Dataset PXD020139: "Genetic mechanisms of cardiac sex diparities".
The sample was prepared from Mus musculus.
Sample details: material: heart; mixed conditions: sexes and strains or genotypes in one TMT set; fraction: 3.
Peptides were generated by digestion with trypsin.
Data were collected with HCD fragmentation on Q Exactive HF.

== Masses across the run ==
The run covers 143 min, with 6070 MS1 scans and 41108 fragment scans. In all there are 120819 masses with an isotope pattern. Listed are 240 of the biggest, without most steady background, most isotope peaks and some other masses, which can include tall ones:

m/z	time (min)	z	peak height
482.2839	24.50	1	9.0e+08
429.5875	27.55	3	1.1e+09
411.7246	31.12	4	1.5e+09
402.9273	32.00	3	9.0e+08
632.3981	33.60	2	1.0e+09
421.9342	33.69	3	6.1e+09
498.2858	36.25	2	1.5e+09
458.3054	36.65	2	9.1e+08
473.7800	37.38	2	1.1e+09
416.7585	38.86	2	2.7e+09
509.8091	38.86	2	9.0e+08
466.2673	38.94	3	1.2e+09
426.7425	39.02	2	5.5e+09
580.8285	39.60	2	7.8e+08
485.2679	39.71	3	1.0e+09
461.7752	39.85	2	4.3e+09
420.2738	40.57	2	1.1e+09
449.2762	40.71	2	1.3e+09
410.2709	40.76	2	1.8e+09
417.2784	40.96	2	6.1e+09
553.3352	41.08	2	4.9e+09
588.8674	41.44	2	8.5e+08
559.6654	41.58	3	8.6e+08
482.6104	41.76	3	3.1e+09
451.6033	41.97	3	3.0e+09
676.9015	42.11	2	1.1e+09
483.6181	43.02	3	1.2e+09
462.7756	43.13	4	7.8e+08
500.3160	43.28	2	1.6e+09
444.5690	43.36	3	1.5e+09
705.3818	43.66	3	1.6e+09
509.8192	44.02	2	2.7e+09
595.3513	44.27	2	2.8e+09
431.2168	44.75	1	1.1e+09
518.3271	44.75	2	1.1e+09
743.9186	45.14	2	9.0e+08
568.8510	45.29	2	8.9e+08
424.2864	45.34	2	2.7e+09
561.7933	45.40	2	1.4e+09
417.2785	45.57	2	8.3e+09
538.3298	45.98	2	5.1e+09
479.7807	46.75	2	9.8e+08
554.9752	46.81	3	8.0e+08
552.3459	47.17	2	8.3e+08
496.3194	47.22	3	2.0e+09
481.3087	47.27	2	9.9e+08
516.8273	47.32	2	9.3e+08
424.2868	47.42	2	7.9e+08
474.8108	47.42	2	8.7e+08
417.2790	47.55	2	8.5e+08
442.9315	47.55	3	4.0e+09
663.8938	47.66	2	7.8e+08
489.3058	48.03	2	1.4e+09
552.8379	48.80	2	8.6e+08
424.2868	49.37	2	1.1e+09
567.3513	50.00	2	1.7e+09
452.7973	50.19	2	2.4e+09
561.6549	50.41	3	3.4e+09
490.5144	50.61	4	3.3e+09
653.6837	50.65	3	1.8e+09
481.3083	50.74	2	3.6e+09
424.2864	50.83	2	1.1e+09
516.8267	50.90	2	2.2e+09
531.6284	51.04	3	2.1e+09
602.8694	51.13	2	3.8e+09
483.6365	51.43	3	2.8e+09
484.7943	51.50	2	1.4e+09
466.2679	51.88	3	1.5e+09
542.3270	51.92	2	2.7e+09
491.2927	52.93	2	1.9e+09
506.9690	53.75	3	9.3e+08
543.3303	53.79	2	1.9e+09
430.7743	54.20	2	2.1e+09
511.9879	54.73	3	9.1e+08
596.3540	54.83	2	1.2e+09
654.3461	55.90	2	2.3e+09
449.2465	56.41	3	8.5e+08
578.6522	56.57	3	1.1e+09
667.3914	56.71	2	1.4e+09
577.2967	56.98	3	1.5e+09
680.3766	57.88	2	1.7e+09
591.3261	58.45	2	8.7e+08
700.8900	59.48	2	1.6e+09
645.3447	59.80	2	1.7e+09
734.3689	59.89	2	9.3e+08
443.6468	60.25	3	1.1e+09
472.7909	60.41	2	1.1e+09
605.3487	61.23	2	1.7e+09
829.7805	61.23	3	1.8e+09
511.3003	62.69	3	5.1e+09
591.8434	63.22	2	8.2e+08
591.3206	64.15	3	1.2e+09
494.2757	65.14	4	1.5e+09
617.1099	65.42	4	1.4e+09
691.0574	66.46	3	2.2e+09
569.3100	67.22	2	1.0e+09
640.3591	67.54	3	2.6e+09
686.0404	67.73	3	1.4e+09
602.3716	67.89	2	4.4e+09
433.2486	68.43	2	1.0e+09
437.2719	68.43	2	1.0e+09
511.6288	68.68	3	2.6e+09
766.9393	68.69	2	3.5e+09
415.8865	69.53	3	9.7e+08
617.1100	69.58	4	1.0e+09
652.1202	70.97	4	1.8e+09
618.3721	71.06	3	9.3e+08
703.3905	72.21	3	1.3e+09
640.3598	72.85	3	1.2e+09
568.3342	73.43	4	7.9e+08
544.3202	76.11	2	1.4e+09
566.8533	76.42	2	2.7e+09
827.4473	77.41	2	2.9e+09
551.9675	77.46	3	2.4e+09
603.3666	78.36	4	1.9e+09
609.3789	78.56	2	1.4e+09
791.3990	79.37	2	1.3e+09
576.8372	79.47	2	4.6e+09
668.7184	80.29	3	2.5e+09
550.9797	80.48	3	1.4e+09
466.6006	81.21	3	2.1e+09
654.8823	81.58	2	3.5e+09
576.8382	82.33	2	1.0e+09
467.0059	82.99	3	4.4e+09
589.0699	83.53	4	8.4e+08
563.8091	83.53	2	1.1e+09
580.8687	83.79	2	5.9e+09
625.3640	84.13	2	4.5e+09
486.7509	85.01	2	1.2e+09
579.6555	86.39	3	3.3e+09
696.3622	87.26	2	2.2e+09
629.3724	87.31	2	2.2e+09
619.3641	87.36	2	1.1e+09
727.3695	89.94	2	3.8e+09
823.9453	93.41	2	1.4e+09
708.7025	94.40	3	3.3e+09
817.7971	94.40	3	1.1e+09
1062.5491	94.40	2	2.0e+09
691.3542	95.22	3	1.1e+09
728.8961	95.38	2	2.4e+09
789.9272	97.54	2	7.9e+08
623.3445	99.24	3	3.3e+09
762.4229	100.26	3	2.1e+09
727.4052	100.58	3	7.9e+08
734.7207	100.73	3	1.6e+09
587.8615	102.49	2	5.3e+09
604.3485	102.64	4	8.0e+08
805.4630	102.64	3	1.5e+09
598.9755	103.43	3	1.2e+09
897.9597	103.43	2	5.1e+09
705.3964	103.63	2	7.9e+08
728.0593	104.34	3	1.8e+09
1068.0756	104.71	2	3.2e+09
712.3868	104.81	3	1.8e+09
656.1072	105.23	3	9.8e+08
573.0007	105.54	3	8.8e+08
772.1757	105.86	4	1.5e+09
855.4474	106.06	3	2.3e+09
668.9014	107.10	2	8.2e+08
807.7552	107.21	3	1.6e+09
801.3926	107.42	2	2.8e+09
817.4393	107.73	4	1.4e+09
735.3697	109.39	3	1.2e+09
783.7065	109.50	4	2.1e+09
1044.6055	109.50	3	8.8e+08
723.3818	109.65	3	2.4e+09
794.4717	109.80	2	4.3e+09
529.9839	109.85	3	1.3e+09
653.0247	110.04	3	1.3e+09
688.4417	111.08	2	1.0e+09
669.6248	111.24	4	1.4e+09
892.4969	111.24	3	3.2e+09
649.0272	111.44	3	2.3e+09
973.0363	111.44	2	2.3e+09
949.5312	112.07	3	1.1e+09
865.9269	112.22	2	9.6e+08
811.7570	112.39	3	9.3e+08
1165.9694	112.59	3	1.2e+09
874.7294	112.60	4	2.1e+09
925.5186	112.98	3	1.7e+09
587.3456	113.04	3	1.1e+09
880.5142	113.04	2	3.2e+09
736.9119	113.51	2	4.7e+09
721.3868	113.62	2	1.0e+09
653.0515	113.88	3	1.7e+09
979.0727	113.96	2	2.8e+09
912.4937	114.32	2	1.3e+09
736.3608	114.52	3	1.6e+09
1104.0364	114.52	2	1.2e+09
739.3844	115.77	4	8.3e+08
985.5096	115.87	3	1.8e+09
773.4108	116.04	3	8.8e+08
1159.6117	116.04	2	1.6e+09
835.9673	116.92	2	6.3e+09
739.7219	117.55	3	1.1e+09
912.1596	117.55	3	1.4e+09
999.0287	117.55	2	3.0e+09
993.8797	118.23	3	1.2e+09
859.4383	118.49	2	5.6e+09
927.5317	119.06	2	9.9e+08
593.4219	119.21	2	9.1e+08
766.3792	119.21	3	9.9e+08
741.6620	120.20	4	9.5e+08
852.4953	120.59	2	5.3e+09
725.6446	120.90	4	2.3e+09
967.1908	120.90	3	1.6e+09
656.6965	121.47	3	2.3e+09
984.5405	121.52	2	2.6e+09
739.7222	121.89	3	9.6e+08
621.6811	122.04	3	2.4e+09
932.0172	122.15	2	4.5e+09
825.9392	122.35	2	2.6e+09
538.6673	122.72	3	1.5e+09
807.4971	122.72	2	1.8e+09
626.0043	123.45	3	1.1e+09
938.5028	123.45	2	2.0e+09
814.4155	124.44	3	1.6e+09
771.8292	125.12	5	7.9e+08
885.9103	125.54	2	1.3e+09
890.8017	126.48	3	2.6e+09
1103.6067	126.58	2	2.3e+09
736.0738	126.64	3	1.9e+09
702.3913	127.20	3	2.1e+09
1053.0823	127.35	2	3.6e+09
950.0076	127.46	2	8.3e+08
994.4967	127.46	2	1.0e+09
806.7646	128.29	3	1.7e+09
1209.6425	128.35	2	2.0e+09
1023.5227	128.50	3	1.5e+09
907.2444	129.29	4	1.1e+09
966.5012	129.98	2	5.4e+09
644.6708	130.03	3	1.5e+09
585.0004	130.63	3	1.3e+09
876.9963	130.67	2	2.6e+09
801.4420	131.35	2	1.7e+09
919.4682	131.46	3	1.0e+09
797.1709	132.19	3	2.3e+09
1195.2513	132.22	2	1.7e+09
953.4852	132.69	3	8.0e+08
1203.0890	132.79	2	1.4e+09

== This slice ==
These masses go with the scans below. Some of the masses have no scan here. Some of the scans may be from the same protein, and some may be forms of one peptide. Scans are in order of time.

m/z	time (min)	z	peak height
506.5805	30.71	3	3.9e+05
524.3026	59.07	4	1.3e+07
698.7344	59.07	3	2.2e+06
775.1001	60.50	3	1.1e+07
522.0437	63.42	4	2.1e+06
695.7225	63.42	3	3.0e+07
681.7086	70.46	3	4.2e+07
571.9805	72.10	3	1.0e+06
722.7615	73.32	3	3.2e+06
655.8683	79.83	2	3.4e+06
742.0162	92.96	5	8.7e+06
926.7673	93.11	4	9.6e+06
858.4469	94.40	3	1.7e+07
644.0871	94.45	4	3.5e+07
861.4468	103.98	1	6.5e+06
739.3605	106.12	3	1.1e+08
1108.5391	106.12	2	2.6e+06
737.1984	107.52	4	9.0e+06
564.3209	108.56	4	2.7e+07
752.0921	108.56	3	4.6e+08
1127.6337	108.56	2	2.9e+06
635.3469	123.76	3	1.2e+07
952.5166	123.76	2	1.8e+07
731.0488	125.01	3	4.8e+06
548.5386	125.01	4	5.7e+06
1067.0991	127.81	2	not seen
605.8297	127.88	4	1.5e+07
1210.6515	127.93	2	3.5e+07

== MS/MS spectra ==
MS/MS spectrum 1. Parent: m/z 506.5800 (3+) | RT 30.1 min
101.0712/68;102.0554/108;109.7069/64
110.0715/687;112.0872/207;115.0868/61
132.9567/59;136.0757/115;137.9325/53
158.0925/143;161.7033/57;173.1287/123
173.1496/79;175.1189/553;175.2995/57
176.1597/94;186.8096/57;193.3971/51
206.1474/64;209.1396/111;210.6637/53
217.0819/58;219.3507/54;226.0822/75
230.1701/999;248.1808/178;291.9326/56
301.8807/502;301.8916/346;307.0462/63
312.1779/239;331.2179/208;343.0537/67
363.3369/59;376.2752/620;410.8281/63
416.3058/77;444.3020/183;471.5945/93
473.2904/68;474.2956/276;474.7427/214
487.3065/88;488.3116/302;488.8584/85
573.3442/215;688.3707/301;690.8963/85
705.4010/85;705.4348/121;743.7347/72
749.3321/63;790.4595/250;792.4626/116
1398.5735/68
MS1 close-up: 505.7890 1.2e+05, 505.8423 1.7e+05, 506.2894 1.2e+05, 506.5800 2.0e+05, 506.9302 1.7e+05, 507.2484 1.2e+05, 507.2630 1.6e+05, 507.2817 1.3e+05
Best hit: (tmt)-TLEDQM(ox)NEHR
Match probability: 80%
Lower-ranked matches: none
From: Myosin-7 (Myh7, Q91Z83), if the peptide is right
Peaks accounted for:
101.0712	imm(Q)
102.0554	imm(E)
110.0715	imm(H)
112.0872	imm(R-NH3)
158.0925	y(1)-NH3
175.1189	y(1)
230.1701	intact tag
312.1779	y(2)
331.2179	b(1)
416.3058	a(2)
444.3020	b(2)
573.3442	b(3)
688.3707	b(4)

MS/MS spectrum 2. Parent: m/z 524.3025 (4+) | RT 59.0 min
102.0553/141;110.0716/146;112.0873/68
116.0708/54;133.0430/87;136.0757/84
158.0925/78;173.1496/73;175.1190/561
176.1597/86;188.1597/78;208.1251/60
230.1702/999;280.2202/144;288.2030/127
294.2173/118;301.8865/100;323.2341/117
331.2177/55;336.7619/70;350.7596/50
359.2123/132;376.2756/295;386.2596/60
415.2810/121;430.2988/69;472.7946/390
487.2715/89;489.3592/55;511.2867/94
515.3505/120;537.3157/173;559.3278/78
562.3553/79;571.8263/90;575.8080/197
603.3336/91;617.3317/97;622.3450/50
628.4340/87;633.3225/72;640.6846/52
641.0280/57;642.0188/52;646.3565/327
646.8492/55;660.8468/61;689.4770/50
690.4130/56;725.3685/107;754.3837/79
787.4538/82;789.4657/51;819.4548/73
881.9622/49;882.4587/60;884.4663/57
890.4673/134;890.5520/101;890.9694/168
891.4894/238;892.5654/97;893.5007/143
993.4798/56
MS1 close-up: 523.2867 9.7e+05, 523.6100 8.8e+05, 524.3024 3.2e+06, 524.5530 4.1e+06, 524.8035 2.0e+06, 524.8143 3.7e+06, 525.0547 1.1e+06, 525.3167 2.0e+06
Best hit: (tmt)-K(tmt)LEDEC(cam)SELK(tmt)R
Match probability: 99%
Lower-ranked matches: none
From: Myosin-7 (Myh7, Q91Z83)
Peaks accounted for:
102.0553	imm(E)
112.0873	imm(R-NH3)
133.0430	imm(C(cam))
158.0925	y(1)-NH3
175.1190	y(1)
230.1702	intact tag
294.2173	b(1) 2+
323.2341	y(3) 2+
350.7596	b(2) 2+
415.2810	b(3) 2+
472.7946	b(4) 2+
511.2867	y(6) 2+
515.3505	y(2)-NH3
537.3157	b(5) 2+
575.8080	y(7) 2+
617.3317	b(6) 2+
628.4340	y(3)-NH3
633.3225	y(8) 2+
660.8468	b(7) 2+
725.3685	b(8) 2+
754.3837	y(10) 2+

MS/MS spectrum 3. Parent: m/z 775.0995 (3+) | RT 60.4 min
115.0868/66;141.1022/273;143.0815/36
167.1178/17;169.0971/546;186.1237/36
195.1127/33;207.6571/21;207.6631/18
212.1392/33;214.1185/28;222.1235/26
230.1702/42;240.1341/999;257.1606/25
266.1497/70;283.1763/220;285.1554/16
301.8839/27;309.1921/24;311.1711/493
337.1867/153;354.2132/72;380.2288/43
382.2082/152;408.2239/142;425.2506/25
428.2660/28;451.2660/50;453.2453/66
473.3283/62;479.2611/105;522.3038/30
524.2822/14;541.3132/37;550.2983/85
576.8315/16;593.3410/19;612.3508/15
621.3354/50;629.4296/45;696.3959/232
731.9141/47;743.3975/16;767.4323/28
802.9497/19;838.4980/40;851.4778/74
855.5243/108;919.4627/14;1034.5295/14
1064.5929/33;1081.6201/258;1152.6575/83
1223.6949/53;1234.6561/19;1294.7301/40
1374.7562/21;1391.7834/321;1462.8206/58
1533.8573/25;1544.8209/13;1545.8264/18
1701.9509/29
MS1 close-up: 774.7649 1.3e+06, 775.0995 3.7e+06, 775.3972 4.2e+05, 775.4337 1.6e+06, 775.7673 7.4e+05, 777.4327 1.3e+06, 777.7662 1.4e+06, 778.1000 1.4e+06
Best hit: (tmt)-GEPGFRGPPGPYGRPGHK(tmt) as its M+2 isotope
Match probability: 30%
Lower-ranked matches: none
From: Collagen alpha-1(XVIII) chain (Col18a1, P39061), if the peptide is right
Peaks accounted for:
230.1702	intact tag
522.3038	y(7) 2+
696.3959	y(11) 2+
802.9497	y(13) 2+
1294.7301	y(10)
1374.7562	y(11)-NH3
1391.7834	y(11)

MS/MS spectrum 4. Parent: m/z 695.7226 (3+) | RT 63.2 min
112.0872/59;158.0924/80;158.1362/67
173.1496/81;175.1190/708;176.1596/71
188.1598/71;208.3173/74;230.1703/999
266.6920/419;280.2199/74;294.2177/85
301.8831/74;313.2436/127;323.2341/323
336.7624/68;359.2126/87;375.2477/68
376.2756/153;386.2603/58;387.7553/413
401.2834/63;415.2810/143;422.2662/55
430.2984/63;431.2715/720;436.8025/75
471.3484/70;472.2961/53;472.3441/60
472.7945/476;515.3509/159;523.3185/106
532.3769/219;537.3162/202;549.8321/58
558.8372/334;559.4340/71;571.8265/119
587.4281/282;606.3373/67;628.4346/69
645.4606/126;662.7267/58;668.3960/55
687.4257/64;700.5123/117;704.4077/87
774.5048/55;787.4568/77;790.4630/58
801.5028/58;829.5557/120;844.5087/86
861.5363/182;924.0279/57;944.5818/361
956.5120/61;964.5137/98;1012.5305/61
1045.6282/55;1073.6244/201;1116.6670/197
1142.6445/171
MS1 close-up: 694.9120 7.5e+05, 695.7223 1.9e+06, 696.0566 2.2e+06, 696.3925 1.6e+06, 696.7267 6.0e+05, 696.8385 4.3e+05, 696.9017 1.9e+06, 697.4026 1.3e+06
Compared with scan 2, the neutral mass is about 9.03 Da lighter. Shared peaks include that scan's b(1) 2+, b(3) 2+, b(4) 2+, b(5) 2+, y(1) and y(3) 2+.
Best hit: (tmt)-K(tmt)LEDEC(triox)SELK(tmt)R
Match probability: 90%
Lower-ranked matches: none
From: Myosin-7 (Myh7, Q91Z83)
Peaks accounted for:
112.0872	imm(R-NH3)
158.0924	y(1)-NH3
175.1190	y(1)
230.1703	intact tag
266.6920	y(2) 2+
294.2177	b(1) 2+
323.2341	y(3) 2+
387.7553	y(4) 2+
415.2810	b(3) 2+
422.2662	y(5)-H2O 2+
431.2715	y(5) 2+
471.3484	LK(tmt) internal
472.7945	b(4) 2+
515.3509	y(2)-NH3
532.3769	y(2)
537.3162	b(5) 2+
559.4340	a(1)
587.4281	b(1)
628.4346	y(3)-NH3
645.4606	y(3)
687.4257	SELK(tmt) internal
700.5123	b(2)
774.5048	y(4)
829.5557	b(3)
844.5087	y(5)-NH3
861.5363	y(5)
944.5818	b(4)
1012.5305	y(6)
1045.6282	a(5)
1073.6244	b(5)

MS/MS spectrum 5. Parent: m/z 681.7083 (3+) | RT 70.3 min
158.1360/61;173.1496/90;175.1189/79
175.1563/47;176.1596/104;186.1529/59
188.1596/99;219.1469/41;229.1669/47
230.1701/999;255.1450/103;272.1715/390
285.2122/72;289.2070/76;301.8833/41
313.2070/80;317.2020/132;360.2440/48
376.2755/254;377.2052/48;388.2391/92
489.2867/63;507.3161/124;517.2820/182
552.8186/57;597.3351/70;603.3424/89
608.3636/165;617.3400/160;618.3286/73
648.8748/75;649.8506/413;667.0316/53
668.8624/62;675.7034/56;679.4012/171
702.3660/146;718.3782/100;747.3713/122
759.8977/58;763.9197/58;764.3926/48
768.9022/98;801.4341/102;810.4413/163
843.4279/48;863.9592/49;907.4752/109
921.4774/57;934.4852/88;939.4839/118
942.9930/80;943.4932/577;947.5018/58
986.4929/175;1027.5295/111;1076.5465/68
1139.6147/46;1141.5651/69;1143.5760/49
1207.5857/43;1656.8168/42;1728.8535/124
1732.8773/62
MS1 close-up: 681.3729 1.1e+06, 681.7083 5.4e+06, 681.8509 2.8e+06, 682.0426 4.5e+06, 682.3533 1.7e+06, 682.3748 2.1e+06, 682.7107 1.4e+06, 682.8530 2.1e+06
Best hit: (tmt)-SAETEK(tmt)EMATMK(tmt)
Match probability: 99%
Lower-ranked matches: none
From: Myosin-7 (Myh7, Q91Z83) (or a close relative)
Peaks accounted for:
230.1701	intact tag
289.2070	a(1)
317.2020	b(1)
360.2440	a(2)
376.2755	y(1)
388.2391	b(2)
489.2867	a(3)
507.3161	y(2)
517.2820	b(3)
552.8186	b(6) 2+
608.3636	y(3)
617.3400	b(7) 2+
618.3286	b(4)
648.8748	y(7) 2+
675.7034	precursor-H2O 3+
679.4012	y(4)
718.3782	b(9) 2+
747.3713	b(5)
759.8977	b(10)-H2O 2+
763.9197	y(9) 2+
768.9022	b(10) 2+
810.4413	y(5)
863.9592	y(11) 2+
921.4774	y(6)-H2O
939.4839	y(6)

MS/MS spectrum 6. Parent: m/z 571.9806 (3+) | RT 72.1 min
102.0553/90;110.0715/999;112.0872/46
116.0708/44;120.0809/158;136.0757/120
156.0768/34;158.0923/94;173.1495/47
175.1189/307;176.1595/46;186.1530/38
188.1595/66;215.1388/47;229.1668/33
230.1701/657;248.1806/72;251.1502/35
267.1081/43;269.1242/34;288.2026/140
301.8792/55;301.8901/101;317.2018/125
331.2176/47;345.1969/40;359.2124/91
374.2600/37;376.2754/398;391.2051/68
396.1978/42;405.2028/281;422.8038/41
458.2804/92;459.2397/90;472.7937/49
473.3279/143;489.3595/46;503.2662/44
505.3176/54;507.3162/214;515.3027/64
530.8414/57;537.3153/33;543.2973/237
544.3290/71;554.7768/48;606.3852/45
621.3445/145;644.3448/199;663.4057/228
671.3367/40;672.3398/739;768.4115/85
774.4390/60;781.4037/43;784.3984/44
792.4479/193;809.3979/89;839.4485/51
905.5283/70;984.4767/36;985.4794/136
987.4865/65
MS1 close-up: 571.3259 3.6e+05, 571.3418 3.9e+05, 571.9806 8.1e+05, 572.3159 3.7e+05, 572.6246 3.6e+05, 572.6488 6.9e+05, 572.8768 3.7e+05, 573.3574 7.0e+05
Best hit: (tmt)-SPEEHLEGVMK(tmt)
Match probability: 99%
Lower-ranked matches: none
From: Tyrosine-protein kinase BAZ1B (Baz1b, Q9Z277)
Peaks accounted for:
102.0553	imm(E)
110.0715	imm(H)
230.1701	intact tag
251.1502	HL internal
267.1081	EH internal
317.2018	b(1)
376.2754	y(1)
396.1978	b(5)-H2O 2+
405.2028	b(5) 2+
507.3162	y(2)
515.3027	a(3)
543.2973	b(3)
554.7768	b(8) 2+
606.3852	y(3)
644.3448	a(4)
663.4057	y(4)
672.3398	b(4)
774.4390	y(5)-H2O
781.4037	a(5)
792.4479	y(5)
809.3979	b(5)
905.5283	y(6)

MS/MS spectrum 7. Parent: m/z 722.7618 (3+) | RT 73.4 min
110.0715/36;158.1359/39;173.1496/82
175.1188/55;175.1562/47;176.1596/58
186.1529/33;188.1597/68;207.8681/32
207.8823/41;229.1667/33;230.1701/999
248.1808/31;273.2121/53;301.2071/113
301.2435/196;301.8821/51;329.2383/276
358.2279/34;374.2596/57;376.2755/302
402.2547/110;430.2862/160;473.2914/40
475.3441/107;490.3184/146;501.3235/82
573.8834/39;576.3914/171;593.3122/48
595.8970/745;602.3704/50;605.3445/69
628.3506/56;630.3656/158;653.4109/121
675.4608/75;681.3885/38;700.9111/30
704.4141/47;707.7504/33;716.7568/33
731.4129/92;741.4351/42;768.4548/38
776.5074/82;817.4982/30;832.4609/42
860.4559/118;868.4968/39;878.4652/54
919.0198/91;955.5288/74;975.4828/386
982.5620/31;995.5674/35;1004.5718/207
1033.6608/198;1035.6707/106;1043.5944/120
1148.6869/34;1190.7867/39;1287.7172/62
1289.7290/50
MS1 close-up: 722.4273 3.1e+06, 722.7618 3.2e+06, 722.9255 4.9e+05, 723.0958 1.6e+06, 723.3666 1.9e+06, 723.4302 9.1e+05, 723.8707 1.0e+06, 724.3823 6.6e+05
Best hit: (tmt)-VTAETEN(deam)GK(tmt)TVTVK(tmt) as its M+1 isotope
Match probability: 90%
Lower-ranked matches: none
From: Myosin-7 (Myh7, Q91Z83)
Peaks accounted for:
230.1701	intact tag
301.2435	a(1)
329.2383	b(1)
376.2755	y(1)
430.2862	b(2)
475.3441	y(2)
501.3235	b(3)
576.3914	y(3)
595.8970	y(7) 2+
602.3704	a(4)
630.3656	b(4)
653.4109	y(8) 2+
675.4608	y(4)
716.7568	precursor-NH3 3+
731.4129	b(5)
768.4548	y(10) 2+
776.5074	y(5)
832.4609	a(6)
860.4559	b(6)
868.4968	y(12) 2+
919.0198	y(13) 2+
975.4828	b(7)
1190.7867	y(7)

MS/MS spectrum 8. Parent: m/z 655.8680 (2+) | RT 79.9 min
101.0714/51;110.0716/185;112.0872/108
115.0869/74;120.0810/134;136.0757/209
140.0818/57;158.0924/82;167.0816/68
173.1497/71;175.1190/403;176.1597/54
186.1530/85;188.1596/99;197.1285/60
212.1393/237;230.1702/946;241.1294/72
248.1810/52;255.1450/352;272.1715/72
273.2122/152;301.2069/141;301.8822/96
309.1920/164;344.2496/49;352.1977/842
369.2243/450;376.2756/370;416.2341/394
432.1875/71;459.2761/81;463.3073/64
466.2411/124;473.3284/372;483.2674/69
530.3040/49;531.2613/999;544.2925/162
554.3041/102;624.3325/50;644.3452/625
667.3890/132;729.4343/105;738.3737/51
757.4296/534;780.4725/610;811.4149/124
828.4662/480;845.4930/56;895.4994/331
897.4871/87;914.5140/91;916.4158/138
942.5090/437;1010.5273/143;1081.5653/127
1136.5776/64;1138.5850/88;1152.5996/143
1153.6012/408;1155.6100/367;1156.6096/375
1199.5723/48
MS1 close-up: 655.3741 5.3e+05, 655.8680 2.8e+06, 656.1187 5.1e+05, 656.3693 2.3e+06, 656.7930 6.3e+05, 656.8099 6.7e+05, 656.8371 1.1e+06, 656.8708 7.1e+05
Best hit: (tmt)-ADDILANPPR
Match probability: 99%
Lower-ranked matches: none
From: Collagen alpha-1(XVIII) chain (Col18a1, P39061)
Peaks accounted for:
112.0872	imm(R-NH3)
158.0924	y(1)-NH3
175.1190	y(1)
230.1702	intact tag
255.1450	y(2)-NH3
272.1715	y(2)
273.2122	a(1)
301.2069	b(1)
352.1977	y(3)-NH3
369.2243	y(3)
416.2341	b(2)
466.2411	y(4)-NH3
483.2674	y(4)
531.2613	b(3)
554.3041	y(5)
644.3452	b(4)
667.3890	y(6)
729.4343	a(5)
757.4296	b(5)
780.4725	y(7)
828.4662	b(6)
895.4994	y(8)
914.5140	a(7)
942.5090	b(7)
1010.5273	y(9)

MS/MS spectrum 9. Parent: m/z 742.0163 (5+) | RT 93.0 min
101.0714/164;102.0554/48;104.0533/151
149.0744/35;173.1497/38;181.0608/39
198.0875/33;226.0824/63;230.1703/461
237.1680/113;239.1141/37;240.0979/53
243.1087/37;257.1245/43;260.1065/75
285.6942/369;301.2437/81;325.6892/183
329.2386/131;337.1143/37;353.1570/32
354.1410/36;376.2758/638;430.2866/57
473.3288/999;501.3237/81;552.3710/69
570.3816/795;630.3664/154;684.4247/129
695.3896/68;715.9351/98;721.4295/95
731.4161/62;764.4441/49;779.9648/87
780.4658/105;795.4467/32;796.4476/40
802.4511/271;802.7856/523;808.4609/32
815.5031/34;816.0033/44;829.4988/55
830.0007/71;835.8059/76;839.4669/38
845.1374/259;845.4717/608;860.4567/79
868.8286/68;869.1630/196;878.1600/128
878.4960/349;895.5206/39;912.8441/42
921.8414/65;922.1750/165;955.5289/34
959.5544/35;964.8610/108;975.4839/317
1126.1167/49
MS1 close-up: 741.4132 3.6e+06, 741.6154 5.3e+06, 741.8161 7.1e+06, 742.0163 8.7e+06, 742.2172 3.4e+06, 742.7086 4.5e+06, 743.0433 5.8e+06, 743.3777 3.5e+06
Best hit: (tmt)-VTAETEN(deam)GK(tmt)TVTVK(tmt)EDQVM(ox)QQNPPK(tmt) as its M+1 isotope
Match probability: 55%
Lower-ranked matches: (tmt)-VTAETENGK(tmt)TVTVK(tmt)EDQVM(ox)QQNPPK(tmt) as its M+2 isotope (35%)
Deamidation and a 13C precursor both add about 1 Da.
From: Myosin-7 (Myh7, Q91Z83)
Peaks accounted for (top candidate):
101.0714	imm(Q)
102.0554	imm(E)
104.0533	imm(M)
230.1703	intact tag
237.1680	y(2) 2+
243.1087	QN internal
257.1245	QQ internal
285.6942	y(3) 2+
301.2437	a(1)
329.2386	b(1)
376.2758	y(1)
430.2866	b(2)
473.3288	y(2)
501.3237	b(3)
552.3710	y(3)-H2O
570.3816	y(3)
630.3664	b(4)
684.4247	y(4)
695.3896	b(9) 2+
731.4161	b(5)
795.4467	b(11) 2+
860.4567	b(6)
975.4839	b(7)

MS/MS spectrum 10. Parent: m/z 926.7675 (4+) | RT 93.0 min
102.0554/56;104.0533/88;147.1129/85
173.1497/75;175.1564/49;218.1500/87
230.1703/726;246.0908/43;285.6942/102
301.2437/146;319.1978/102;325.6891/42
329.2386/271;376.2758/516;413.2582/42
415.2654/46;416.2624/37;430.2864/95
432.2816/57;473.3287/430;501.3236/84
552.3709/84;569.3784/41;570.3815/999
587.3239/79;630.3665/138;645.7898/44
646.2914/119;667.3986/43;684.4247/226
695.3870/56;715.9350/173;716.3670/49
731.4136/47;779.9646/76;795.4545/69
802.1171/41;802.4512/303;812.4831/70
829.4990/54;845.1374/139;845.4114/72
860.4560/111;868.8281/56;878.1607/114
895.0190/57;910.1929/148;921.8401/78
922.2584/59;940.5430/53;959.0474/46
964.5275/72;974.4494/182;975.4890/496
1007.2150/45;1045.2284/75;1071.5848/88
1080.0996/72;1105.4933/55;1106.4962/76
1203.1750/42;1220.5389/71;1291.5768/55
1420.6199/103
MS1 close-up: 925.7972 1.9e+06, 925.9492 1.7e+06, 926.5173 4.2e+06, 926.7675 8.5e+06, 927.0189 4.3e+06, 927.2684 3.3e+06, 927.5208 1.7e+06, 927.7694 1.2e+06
Best hit: (tmt)-VTAETENGK(tmt)TVTVK(tmt)EDQVM(ox)QQNPPK(tmt)
Match probability: 99%
Lower-ranked matches: none
From: Myosin-7 (Myh7, Q91Z83)
Peaks accounted for:
102.0554	imm(E)
104.0533	imm(M)
230.1703	intact tag
285.6942	y(3) 2+
301.2437	a(1)
329.2386	b(1)
376.2758	y(1)
430.2864	b(2)
473.3287	y(2)
501.3236	b(3)
552.3709	y(3)-H2O
570.3815	y(3)
630.3665	b(4)
667.3986	y(4)-NH3
684.4247	y(4)
731.4136	b(5)
795.4545	y(5)-NH3
812.4831	y(5)
860.4560	b(6)
922.2584	precursor-H2O 4+
940.5430	y(6)

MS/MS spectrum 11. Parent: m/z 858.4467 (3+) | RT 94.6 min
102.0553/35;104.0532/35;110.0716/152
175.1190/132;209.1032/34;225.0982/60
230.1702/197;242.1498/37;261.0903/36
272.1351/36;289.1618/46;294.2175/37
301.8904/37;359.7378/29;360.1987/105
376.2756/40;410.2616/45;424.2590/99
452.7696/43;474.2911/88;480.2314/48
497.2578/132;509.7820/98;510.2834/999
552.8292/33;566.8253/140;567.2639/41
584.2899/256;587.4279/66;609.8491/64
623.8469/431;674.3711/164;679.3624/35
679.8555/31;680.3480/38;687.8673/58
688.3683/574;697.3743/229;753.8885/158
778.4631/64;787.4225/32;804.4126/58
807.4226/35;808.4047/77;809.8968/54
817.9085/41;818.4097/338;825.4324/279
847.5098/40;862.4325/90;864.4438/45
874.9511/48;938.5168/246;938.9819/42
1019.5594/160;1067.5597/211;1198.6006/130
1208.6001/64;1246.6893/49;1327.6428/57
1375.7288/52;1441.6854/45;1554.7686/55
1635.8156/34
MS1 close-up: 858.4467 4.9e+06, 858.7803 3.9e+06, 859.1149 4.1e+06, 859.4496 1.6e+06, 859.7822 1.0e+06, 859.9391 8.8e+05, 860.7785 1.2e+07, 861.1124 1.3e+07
Best hit: (tmt)-K(tmt)MEGDLNEMEIQLSHANR
Match probability: 99%
Lower-ranked matches: none
From: Myosin-7 (Myh7, Q91Z83)
Peaks accounted for:
102.0553	imm(E)
104.0532	imm(M)
110.0716	imm(H)
175.1190	y(1)
209.1032	HA internal
225.0982	SH internal
230.1702	intact tag
242.1498	IQ internal
261.0903	ME internal
272.1351	y(2)-NH3
289.1618	y(2)
294.2175	b(1) 2+
359.7378	b(2) 2+
360.1987	y(3)
424.2590	b(3) 2+
452.7696	b(4) 2+
480.2314	y(4)-NH3
497.2578	y(4)
510.2834	b(5) 2+
566.8253	b(6) 2+
567.2639	y(5)-NH3
584.2899	y(5)
587.4279	b(1)
623.8469	b(7) 2+
679.3624	y(6)-H2O
679.8555	b(8)-NH3 2+
680.3480	y(6)-NH3
688.3683	b(8) 2+
697.3743	y(6)
753.8885	b(9) 2+
807.4226	y(7)-H2O
808.4047	y(7)-NH3
809.8968	b(10)-NH3 2+
818.4097	b(10) 2+
825.4324	y(7)
847.5098	b(3)
874.9511	b(11) 2+
938.5168	y(8)
938.9819	b(12) 2+
1019.5594	b(5)
1067.5597	y(9)
1198.6006	y(10)
1246.6893	b(7)
1327.6428	y(11)
1375.7288	b(8)
1441.6854	y(12)
1554.7686	y(13)
1635.8156	b(10)

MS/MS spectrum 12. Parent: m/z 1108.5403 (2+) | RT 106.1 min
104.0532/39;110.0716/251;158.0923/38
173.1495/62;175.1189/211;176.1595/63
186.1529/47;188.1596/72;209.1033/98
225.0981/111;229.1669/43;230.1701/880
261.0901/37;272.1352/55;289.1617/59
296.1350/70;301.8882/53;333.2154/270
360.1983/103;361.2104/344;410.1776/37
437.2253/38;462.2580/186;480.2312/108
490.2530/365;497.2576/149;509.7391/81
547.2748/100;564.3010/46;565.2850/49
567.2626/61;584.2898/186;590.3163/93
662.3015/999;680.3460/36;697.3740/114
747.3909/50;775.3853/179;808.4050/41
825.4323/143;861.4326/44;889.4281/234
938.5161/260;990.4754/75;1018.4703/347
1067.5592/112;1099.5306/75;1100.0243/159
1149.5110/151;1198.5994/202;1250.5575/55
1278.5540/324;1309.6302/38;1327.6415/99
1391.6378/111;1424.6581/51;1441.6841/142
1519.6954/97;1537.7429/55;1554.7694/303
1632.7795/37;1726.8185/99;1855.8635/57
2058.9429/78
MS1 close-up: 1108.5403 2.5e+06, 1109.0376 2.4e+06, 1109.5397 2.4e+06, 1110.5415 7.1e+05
Relative to scan 11, this peptide measures about 357.25 Da lighter. Recurring here: scan 11's y(6), y(7), y(8), y(9), y(10), y(11), y(12) and y(13). Shifted by that mass: scan 11's b(3) to 490.2530 (b(2) here), b(5) to 662.3015 (b(4) here), b(7) to 889.4281 (b(6) here), b(8) to 1018.4703 (b(7) here), b(10) to 1278.5540 (b(9) here).
Best hit: (tmt)-MEGDLNEMEIQLSHANR
Match probability: 99%
Lower-ranked matches: none
From: Myosin-7 (Myh7, Q91Z83)
Peaks accounted for:
104.0532	imm(M)
110.0716	imm(H)
158.0923	y(1)-NH3
175.1189	y(1)
209.1033	HA internal
225.0981	SH internal
230.1701	intact tag
261.0901	EM internal
272.1352	y(2)-NH3
289.1617	y(2)
296.1350	SHA internal
333.2154	a(1)
360.1983	y(3)
361.2104	b(1)
410.1776	SHAN internal
462.2580	a(2)
480.2312	y(4)-NH3
490.2530	b(2)
497.2576	y(4)
547.2748	b(3)
567.2626	y(5)-NH3
584.2898	y(5)
662.3015	b(4)
680.3460	y(6)-NH3
697.3740	y(6)
747.3909	a(5)
775.3853	b(5)
808.4050	y(7)-NH3
825.4323	y(7)
861.4326	a(6)
889.4281	b(6)
938.5161	y(8)
990.4754	a(7)
1018.4703	b(7)
1067.5592	y(9)
1099.5306	precursor-H2O 2+
1100.0243	precursor-NH3 2+
1149.5110	b(8)
1198.5994	y(10)
1250.5575	a(9)
1278.5540	b(9)
1309.6302	y(11)-H2O
1327.6415	y(11)
1391.6378	b(10)
1424.6581	y(12)-NH3
1441.6841	y(12)
1519.6954	b(11)
1537.7429	y(13)-NH3
1554.7694	y(13)
1632.7795	b(12)
1726.8185	y(15)
1855.8635	y(16)

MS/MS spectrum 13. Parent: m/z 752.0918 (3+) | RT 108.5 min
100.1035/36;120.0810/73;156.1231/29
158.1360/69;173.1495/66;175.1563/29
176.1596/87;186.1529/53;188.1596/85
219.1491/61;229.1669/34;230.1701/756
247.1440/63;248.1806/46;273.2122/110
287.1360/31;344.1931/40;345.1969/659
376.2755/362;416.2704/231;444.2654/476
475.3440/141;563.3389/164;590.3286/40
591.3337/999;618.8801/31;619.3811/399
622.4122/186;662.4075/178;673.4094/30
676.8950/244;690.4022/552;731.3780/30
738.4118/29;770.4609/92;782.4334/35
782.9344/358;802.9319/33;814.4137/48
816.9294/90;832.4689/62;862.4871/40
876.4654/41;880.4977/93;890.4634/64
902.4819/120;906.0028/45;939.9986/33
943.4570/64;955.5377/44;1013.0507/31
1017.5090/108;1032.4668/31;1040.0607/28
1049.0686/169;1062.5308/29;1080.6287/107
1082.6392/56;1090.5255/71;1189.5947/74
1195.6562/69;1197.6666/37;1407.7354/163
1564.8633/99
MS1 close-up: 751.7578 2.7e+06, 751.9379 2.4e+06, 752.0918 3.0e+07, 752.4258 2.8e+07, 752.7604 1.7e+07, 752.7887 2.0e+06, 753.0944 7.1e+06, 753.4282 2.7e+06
Best hit: (tmt)-DVFVPDDK(tmt)EEFVK(tmt)
Match probability: 99%
Lower-ranked matches: none
From: Myosin-7 (Myh7, Q91Z83)
Peaks accounted for:
120.0810	imm(F)
219.1491	VF-CO internal
230.1701	intact tag
247.1440	VF internal
345.1969	b(1)
376.2755	y(1)
416.2704	a(2)
444.2654	b(2)
475.3440	y(2)
563.3389	a(3)
591.3337	b(3)
619.3811	y(6) 2+
622.4122	y(3)
662.4075	a(4)
676.8950	y(7) 2+
690.4022	b(4)
731.3780	DK(tmt)EE internal
782.9344	y(9) 2+
814.4137	PDDK(tmt)E internal
816.9294	b(10) 2+
832.4689	y(10) 2+
862.4871	y(5)-H2O
880.4977	y(5)
890.4634	b(11) 2+
902.4819	b(6)
906.0028	y(11) 2+
939.9986	b(12) 2+
943.4570	PDDK(tmt)EE internal
955.5377	y(12) 2+
1017.5090	b(7)
1564.8633	y(9)

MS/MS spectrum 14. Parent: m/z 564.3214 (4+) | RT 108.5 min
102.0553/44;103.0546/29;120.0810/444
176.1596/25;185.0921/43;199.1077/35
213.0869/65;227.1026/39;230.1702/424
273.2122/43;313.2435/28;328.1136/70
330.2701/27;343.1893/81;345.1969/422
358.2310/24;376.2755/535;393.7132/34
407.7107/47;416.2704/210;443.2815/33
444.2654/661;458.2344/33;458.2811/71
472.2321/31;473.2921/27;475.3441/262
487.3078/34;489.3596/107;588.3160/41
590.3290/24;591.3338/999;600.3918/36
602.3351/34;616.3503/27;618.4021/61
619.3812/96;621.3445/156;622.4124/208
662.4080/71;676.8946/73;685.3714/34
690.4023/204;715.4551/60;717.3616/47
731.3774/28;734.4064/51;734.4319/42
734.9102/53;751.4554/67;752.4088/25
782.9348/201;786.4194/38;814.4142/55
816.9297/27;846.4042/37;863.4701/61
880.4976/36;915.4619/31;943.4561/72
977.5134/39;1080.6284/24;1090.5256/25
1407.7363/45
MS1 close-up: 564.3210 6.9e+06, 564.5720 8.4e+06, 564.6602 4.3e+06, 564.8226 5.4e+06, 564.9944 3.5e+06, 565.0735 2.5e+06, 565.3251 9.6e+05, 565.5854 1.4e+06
The same neutral mass as scan 13, in a different charge state and at about the same time. The peaks in common include that scan's b(10) 2+, y(1), y(2), y(3), y(5), y(6) 2+, y(7) 2+ and y(9) 2+.
Best hit: (tmt)-DVFVPDDK(tmt)EEFVK(tmt)
Match probability: 99%
Lower-ranked matches: none
From: Myosin-7 (Myh7, Q91Z83)
Peaks accounted for:
102.0553	imm(E)
120.0810	imm(F)
185.0921	PD-CO internal
213.0869	PD internal
230.1702	intact tag
328.1136	PDD internal
345.1969	b(1)
376.2755	y(1)
416.2704	a(2)
444.2654	b(2)
473.2921	DK(tmt) internal
475.3441	y(2)
487.3078	K(tmt)E internal
588.3160	DDK(tmt) internal
591.3338	b(3)
602.3351	DK(tmt)E internal
616.3503	K(tmt)EE internal
619.3812	y(6) 2+
622.4124	y(3)
662.4080	a(4)
676.8946	y(7) 2+
685.3714	PDDK(tmt) internal
690.4023	b(4)
717.3616	DDK(tmt)E internal
731.3774	DK(tmt)EE internal
734.4064	y(8) 2+
734.4319	y(4)-NH3
734.9102	y(8) 2+ isotope
751.4554	y(4)
752.4088	b(9) 2+
782.9348	y(9) 2+
814.4142	PDDK(tmt)E internal
816.9297	b(10) 2+
863.4701	y(5)-NH3
880.4976	y(5)
943.4561	PDDK(tmt)EE internal

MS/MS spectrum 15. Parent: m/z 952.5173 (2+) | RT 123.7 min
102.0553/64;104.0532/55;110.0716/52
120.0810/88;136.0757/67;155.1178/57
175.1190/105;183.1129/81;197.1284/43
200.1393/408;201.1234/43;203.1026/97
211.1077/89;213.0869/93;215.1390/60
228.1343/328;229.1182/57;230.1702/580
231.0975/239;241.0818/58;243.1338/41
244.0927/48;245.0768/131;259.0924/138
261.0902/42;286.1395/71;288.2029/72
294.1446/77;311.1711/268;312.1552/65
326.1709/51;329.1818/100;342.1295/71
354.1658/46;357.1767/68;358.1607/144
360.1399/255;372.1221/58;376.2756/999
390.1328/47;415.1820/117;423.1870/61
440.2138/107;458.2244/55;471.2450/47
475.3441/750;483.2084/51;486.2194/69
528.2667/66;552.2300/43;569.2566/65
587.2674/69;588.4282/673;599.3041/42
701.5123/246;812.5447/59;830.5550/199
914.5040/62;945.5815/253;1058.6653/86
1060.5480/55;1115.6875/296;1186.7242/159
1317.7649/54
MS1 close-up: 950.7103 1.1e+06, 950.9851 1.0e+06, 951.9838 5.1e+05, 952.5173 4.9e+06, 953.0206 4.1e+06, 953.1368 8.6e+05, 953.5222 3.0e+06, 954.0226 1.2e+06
Best hit: NLTEEMAGLDEIIVK(tmt)
Match probability: 99%
Lower-ranked matches: none
From: Myosin-7 (Myh7, Q91Z83)
Peaks accounted for:
102.0553	imm(E)
104.0532	imm(M)
197.1284	LT-H2O internal
200.1393	a(2)
201.1234	LD-CO internal
203.1026	TE-CO internal
211.1077	b(2)-NH3
213.0869	TE-H2O internal
215.1390	LT internal
228.1343	b(2)
229.1182	LD internal
230.1702	intact tag
231.0975	TE internal
241.0818	EE-H2O internal
243.1338	EI internal
245.0768	DE internal
259.0924	EE internal
261.0902	EM internal
286.1395	GLD internal
311.1711	b(3)-H2O
312.1552	b(3)-NH3
329.1818	b(3)
342.1295	TEE-H2O internal
357.1767	AGLD internal
358.1607	LDE internal
360.1399	TEE internal
372.1221	EEM-H2O internal
376.2756	y(1)
390.1328	EEM internal
415.1820	GLDE internal
440.2138	b(4)-H2O
458.2244	b(4)
471.2450	LDEI internal
475.3441	y(2)
569.2566	b(5)-H2O
587.2674	b(5)
588.4282	y(3)
701.5123	y(4)
812.5447	y(5)-H2O
830.5550	y(5)
945.5815	y(6)
1058.6653	y(7)
1115.6875	y(8)
1186.7242	y(9)
1317.7649	y(10)

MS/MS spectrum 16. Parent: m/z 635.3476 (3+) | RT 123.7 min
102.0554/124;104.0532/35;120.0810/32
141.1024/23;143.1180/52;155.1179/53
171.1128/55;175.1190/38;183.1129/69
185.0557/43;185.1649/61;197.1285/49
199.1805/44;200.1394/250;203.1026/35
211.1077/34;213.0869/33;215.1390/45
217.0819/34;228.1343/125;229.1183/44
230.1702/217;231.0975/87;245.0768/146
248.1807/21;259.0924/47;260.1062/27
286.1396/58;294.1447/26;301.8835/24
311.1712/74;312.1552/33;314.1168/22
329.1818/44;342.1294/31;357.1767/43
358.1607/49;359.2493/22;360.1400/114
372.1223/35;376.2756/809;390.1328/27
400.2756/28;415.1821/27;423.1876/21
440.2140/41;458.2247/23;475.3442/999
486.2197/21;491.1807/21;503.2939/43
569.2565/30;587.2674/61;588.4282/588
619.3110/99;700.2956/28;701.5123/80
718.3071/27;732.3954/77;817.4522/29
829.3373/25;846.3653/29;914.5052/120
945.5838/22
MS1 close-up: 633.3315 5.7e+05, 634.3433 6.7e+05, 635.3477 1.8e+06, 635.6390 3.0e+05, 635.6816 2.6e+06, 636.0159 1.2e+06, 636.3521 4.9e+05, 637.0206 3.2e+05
Same neutral mass as scan 15, at another charge and at about the same time. Shared peaks include scan 15's b(3), b(4), b(5), y(1), y(2), y(3), y(4) and y(6).
Best hit: NLTEEMAGLDEIIVK(tmt)
Match probability: 99%
Lower-ranked matches: none
From: Myosin-7 (Myh7, Q91Z83)
Peaks accounted for:
102.0554	imm(E)
104.0532	imm(M)
143.1180	GL-CO internal
171.1128	GL internal
197.1285	LT-H2O internal
200.1394	a(2)
203.1026	TE-CO internal
211.1077	b(2)-NH3
213.0869	TE-H2O internal
215.1390	LT internal
217.0819	DE-CO internal
228.1343	b(2)
229.1183	LD internal
230.1702	intact tag
231.0975	TE internal
245.0768	DE internal
259.0924	EE internal
260.1062	MAG internal
286.1396	GLD internal
311.1712	b(3)-H2O
312.1552	b(3)-NH3
329.1818	b(3)
342.1294	TEE-H2O internal
357.1767	AGLD internal
358.1607	LDE internal
359.2493	y(1)-NH3
360.1400	TEE internal
372.1223	EEM-H2O internal
376.2756	y(1)
390.1328	EEM internal
415.1821	GLDE internal
440.2140	b(4)-H2O
458.2247	b(4)
475.3442	y(2)
491.1807	TEEM internal
569.2565	b(5)-H2O
587.2674	b(5)
588.4282	y(3)
700.2956	b(6)-H2O
701.5123	y(4)
718.3071	b(6)
829.3373	b(8)-NH3
846.3653	b(8)
945.5838	y(6)

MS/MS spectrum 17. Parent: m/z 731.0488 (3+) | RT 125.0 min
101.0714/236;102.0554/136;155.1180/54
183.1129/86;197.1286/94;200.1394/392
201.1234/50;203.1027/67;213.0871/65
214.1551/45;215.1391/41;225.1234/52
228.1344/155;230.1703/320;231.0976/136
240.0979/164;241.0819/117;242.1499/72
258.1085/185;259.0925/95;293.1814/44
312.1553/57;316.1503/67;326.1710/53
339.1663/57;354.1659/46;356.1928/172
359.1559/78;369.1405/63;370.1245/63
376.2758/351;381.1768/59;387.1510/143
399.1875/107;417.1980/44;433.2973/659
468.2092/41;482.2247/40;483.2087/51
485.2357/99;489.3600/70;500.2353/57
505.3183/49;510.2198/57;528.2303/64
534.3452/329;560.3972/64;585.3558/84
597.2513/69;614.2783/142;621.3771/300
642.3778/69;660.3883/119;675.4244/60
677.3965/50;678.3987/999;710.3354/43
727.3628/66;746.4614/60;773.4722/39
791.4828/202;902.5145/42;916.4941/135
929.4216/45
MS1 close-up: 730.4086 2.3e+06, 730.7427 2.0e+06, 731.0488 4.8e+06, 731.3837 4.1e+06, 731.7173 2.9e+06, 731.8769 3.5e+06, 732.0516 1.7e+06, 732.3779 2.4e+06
Best hit: NLQEEISDLTEQLGSTGK(tmt)
Match probability: 99%
Lower-ranked matches: none
From: Myosin-7 (Myh7, Q91Z83)
Peaks accounted for:
101.0714	imm(Q)
102.0554	imm(E)
183.1129	IS-H2O internal
197.1286	LT-H2O internal
200.1394	a(2)
201.1234	IS internal
203.1027	TE-CO internal
213.0871	TE-H2O internal
214.1551	LQ-CO internal
215.1391	LT internal
228.1344	b(2)
230.1703	intact tag
231.0976	TE internal
240.0979	QE-H2O internal
241.0819	EE-H2O internal
242.1499	LQ internal
258.1085	QE internal
259.0925	EE internal
316.1503	ISD internal
339.1663	b(3)-NH3
356.1928	b(3)
359.1559	TEQ internal
369.1405	QEE-H2O internal
376.2758	y(1)
387.1510	QEE internal
417.1980	SDLT internal
433.2973	y(2)
468.2092	b(4)-NH3
485.2357	b(4)
500.2353	LQEE internal
534.3452	y(3)
597.2513	b(5)-NH3
614.2783	b(5)
621.3771	y(4)
660.3883	y(5)-H2O
678.3987	y(5)
710.3354	b(6)-NH3
727.3628	b(6)
773.4722	y(6)-H2O
791.4828	y(6)
902.5145	y(7)-NH3
929.4216	b(8)

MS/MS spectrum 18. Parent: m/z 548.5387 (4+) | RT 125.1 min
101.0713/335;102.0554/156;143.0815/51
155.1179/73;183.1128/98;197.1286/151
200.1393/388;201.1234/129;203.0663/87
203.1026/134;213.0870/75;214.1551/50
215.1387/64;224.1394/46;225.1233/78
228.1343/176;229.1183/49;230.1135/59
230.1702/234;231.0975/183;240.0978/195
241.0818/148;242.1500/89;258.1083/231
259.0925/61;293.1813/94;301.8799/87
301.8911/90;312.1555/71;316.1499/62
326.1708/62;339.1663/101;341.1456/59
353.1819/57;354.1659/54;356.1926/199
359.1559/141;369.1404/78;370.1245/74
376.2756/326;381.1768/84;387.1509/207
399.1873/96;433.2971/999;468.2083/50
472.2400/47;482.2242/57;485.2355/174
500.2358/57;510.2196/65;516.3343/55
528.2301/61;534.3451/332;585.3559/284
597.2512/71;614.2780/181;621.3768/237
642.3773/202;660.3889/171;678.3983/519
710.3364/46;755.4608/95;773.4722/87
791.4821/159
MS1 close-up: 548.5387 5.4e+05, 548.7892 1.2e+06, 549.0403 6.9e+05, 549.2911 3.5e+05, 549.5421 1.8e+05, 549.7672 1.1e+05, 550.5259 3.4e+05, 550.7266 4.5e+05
The same neutral mass as scan 17, at another charge and at about the same time. The peaks in common include scan 17's b(4), b(5), y(1), y(2), y(3), y(4), y(5) and y(6).
Best hit: NLQEEISDLTEQLGSTGK(tmt)
Match probability: 99%
Lower-ranked matches: none
From: Myosin-7 (Myh7, Q91Z83)
Peaks accounted for:
101.0713	imm(Q)
102.0554	imm(E)
183.1128	IS-H2O internal
197.1286	LT-H2O internal
200.1393	a(2)
201.1234	IS internal
203.0663	SD internal
203.1026	TE-CO internal
213.0870	TE-H2O internal
214.1551	LQ-CO internal
215.1387	LT internal
228.1343	b(2)
229.1183	DL internal
230.1135	QE-CO internal
230.1702	intact tag
231.0975	TE internal
240.0978	QE-H2O internal
241.0818	EE-H2O internal
242.1500	LQ internal
258.1083	QE internal
259.0925	EE internal
316.1499	ISD internal
339.1663	b(3)-NH3
341.1456	TEQ-H2O internal
356.1926	b(3)
359.1559	TEQ internal
369.1404	QEE-H2O internal
376.2756	y(1)
387.1509	QEE internal
433.2971	y(2)
468.2083	b(4)-NH3
472.2400	LTEQ internal
485.2355	b(4)
500.2358	LQEE internal
516.3343	y(3)-H2O
534.3451	y(3)
597.2512	b(5)-NH3
614.2780	b(5)
621.3768	y(4)
660.3889	y(5)-H2O
678.3983	y(5)
710.3364	b(6)-NH3
773.4722	y(6)-H2O
791.4821	y(6)

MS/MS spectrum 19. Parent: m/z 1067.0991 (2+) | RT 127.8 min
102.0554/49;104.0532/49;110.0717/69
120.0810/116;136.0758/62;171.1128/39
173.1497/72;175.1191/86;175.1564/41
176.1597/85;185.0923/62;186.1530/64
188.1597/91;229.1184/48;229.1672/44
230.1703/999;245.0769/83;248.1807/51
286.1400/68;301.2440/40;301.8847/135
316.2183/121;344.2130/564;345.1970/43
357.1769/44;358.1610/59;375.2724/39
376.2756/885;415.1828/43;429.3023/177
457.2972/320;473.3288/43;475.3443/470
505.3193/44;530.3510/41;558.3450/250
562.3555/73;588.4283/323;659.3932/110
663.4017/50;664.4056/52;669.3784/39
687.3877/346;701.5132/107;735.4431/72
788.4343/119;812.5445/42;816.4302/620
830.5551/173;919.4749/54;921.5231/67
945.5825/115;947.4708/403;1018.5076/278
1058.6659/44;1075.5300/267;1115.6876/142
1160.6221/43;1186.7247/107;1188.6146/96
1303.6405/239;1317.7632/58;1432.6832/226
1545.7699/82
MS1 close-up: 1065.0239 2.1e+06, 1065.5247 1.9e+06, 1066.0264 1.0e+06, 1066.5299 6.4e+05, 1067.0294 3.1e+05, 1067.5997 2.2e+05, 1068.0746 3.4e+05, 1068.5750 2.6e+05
Relative to scan 16, the neutral mass is about 229.16 Da heavier. Recurring here: that scan's y(1), y(2), y(3), y(4) and y(6). Shifted by that mass: scan 16's b(2) to 457.2972, b(3) to 558.3450, b(4) to 687.3877, b(5) to 816.4302, b(6) to 947.4708.
Best hit: (tmt)-NLTEEMAGLDEIIVK(tmt)
Match probability: 99%
Lower-ranked matches: none
From: Myosin-7 (Myh7, Q91Z83)
Peaks accounted for:
102.0554	imm(E)
104.0532	imm(M)
171.1128	GL internal
229.1184	LD internal
230.1703	intact tag
245.0769	DE internal
286.1400	GLD internal
316.2183	a(1)
344.2130	b(1)
357.1769	AGLD internal
358.1610	LDE internal
376.2756	y(1)
415.1828	GLDE internal
429.3023	a(2)
457.2972	b(2)
475.3443	y(2)
530.3510	a(3)
558.3450	b(3)
588.4283	y(3)
659.3932	a(4)
669.3784	b(4)-H2O
687.3877	b(4)
701.5132	y(4)
788.4343	y(12) 2+
812.5445	y(5)-H2O
816.4302	b(5)
830.5551	y(5)
919.4749	a(6)
945.5825	y(6)
947.4708	b(6)
1018.5076	b(7)
1058.6659	y(7)
1075.5300	b(8)
1115.6876	y(8)
1160.6221	a(9)
1186.7247	y(9)
1188.6146	b(9)
1303.6405	b(10)
1317.7632	y(10)
1432.6832	b(11)
1545.7699	b(12)

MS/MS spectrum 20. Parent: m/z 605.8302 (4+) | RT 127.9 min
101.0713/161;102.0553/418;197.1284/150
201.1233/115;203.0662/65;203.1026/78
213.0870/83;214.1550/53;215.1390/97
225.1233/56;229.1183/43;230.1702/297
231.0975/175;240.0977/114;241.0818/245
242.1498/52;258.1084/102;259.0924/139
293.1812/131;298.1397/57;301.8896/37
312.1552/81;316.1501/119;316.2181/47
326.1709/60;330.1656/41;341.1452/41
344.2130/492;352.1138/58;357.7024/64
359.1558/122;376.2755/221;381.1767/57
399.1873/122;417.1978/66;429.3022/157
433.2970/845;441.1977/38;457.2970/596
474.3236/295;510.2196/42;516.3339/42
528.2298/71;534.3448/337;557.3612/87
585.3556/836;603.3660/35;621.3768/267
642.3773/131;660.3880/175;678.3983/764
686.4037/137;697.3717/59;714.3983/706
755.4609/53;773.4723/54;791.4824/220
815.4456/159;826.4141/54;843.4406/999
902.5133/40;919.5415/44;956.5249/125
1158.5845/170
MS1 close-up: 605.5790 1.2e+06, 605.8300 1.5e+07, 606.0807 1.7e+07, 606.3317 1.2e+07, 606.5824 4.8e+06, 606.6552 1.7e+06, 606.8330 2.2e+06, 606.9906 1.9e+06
Against scan 18, the neutral mass is about 229.17 Da heavier. Recurring here: scan 18's y(1), y(2), y(3), y(4), y(5) and y(6). Shifted by that mass: scan 18's b(2) to 457.2970, b(3) to 585.3556, b(4) to 714.3983, b(5) to 843.4406.
Best hit: (tmt)-NLQEEISDLTEQLGSTGK(tmt)
Match probability: 99%
Lower-ranked matches: none
From: Myosin-7 (Myh7, Q91Z83)
Peaks accounted for:
101.0713	imm(Q)
102.0553	imm(E)
197.1284	LT-H2O internal
201.1233	IS internal
203.0662	SD internal
203.1026	TE-CO internal
213.0870	TE-H2O internal
214.1550	LQ-CO internal
215.1390	LT internal
229.1183	DL internal
230.1702	intact tag
231.0975	TE internal
240.0977	QE-H2O internal
241.0818	EE-H2O internal
242.1498	LQ internal
258.1084	QE internal
259.0924	EE internal
298.1397	ISD-H2O internal
312.1552	EIS-H2O internal
316.1501	ISD internal
316.2181	a(1)
330.1656	EIS internal
341.1452	TEQ-H2O internal
344.2130	b(1)
359.1558	TEQ internal
376.2755	y(1)
417.1978	SDLT internal
429.3022	a(2)
433.2970	y(2)
457.2970	b(2)
516.3339	y(3)-H2O
534.3448	y(3)
557.3612	a(3)
585.3556	b(3)
603.3660	y(4)-H2O
621.3768	y(4)
660.3880	y(5)-H2O
678.3983	y(5)
686.4037	a(4)
697.3717	b(4)-NH3
714.3983	b(4)
773.4723	y(6)-H2O
791.4824	y(6)
815.4456	a(5)
826.4141	b(5)-NH3
843.4406	b(5)
902.5133	y(7)-NH3
919.5415	y(7)
956.5249	b(6)
1158.5845	b(8)

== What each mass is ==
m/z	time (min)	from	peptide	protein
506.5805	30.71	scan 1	(tmt)-TLEDQM(ox)NEHR (uncertain)	Myh7, if the peptide is right
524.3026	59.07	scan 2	(tmt)-K(tmt)LEDEC(cam)SELK(tmt)R	Myh7
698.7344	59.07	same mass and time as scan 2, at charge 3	(tmt)-K(tmt)LEDEC(cam)SELK(tmt)R	Myh7
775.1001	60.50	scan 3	(tmt)-GEPGFRGPPGPYGRPGHK(tmt) as its M+2 isotope (only a guess)	Col18a1, if the peptide is right
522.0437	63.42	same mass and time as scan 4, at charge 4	(tmt)-K(tmt)LEDEC(triox)SELK(tmt)R	Myh7
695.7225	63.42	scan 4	(tmt)-K(tmt)LEDEC(triox)SELK(tmt)R	Myh7
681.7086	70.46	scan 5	(tmt)-SAETEK(tmt)EMATMK(tmt)	Myh7 (or a close relative)
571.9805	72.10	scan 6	(tmt)-SPEEHLEGVMK(tmt)	Baz1b
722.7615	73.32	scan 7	(tmt)-VTAETEN(deam)GK(tmt)TVTVK(tmt) as its M+1 isotope	Myh7
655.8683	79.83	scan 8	(tmt)-ADDILANPPR	Col18a1
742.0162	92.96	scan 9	(tmt)-VTAETEN(deam)GK(tmt)TVTVK(tmt)EDQVM(ox)QQNPPK(tmt) as its M+1 isotope (uncertain)	Myh7
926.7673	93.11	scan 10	(tmt)-VTAETENGK(tmt)TVTVK(tmt)EDQVM(ox)QQNPPK(tmt)	Myh7
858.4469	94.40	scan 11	(tmt)-K(tmt)MEGDLNEMEIQLSHANR	Myh7
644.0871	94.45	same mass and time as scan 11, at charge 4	(tmt)-K(tmt)MEGDLNEMEIQLSHANR	Myh7
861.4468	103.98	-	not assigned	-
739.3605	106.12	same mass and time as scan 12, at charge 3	(tmt)-MEGDLNEMEIQLSHANR	Myh7
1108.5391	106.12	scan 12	(tmt)-MEGDLNEMEIQLSHANR	Myh7
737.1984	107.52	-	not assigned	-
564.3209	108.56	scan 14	(tmt)-DVFVPDDK(tmt)EEFVK(tmt)	Myh7
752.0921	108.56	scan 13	(tmt)-DVFVPDDK(tmt)EEFVK(tmt)	Myh7
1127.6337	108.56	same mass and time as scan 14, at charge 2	(tmt)-DVFVPDDK(tmt)EEFVK(tmt)	Myh7
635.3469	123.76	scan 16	NLTEEMAGLDEIIVK(tmt)	Myh7
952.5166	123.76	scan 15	NLTEEMAGLDEIIVK(tmt)	Myh7
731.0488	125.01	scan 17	NLQEEISDLTEQLGSTGK(tmt)	Myh7
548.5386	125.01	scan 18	NLQEEISDLTEQLGSTGK(tmt)	Myh7
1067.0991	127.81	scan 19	(tmt)-NLTEEMAGLDEIIVK(tmt)	Myh7
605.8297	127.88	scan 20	(tmt)-NLQEEISDLTEQLGSTGK(tmt)	Myh7
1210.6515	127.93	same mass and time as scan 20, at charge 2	(tmt)-NLQEEISDLTEQLGSTGK(tmt)	Myh7

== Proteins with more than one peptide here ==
- Scans 2, 4, 5, 7, 9, 10, 11, 12, 13, 14, 15, 16, 17, 18, 19 and 20: 9 peptides of Myosin-7 (Myh7, Q91Z83). These scans cover residues 36-48, 59-83, 842-853, 942-952, 977-991, 1504-1521 and 1617-1634 of its 1935 residues. 1 of the peptides could also come from a close relative. Scan 1 may belong here too.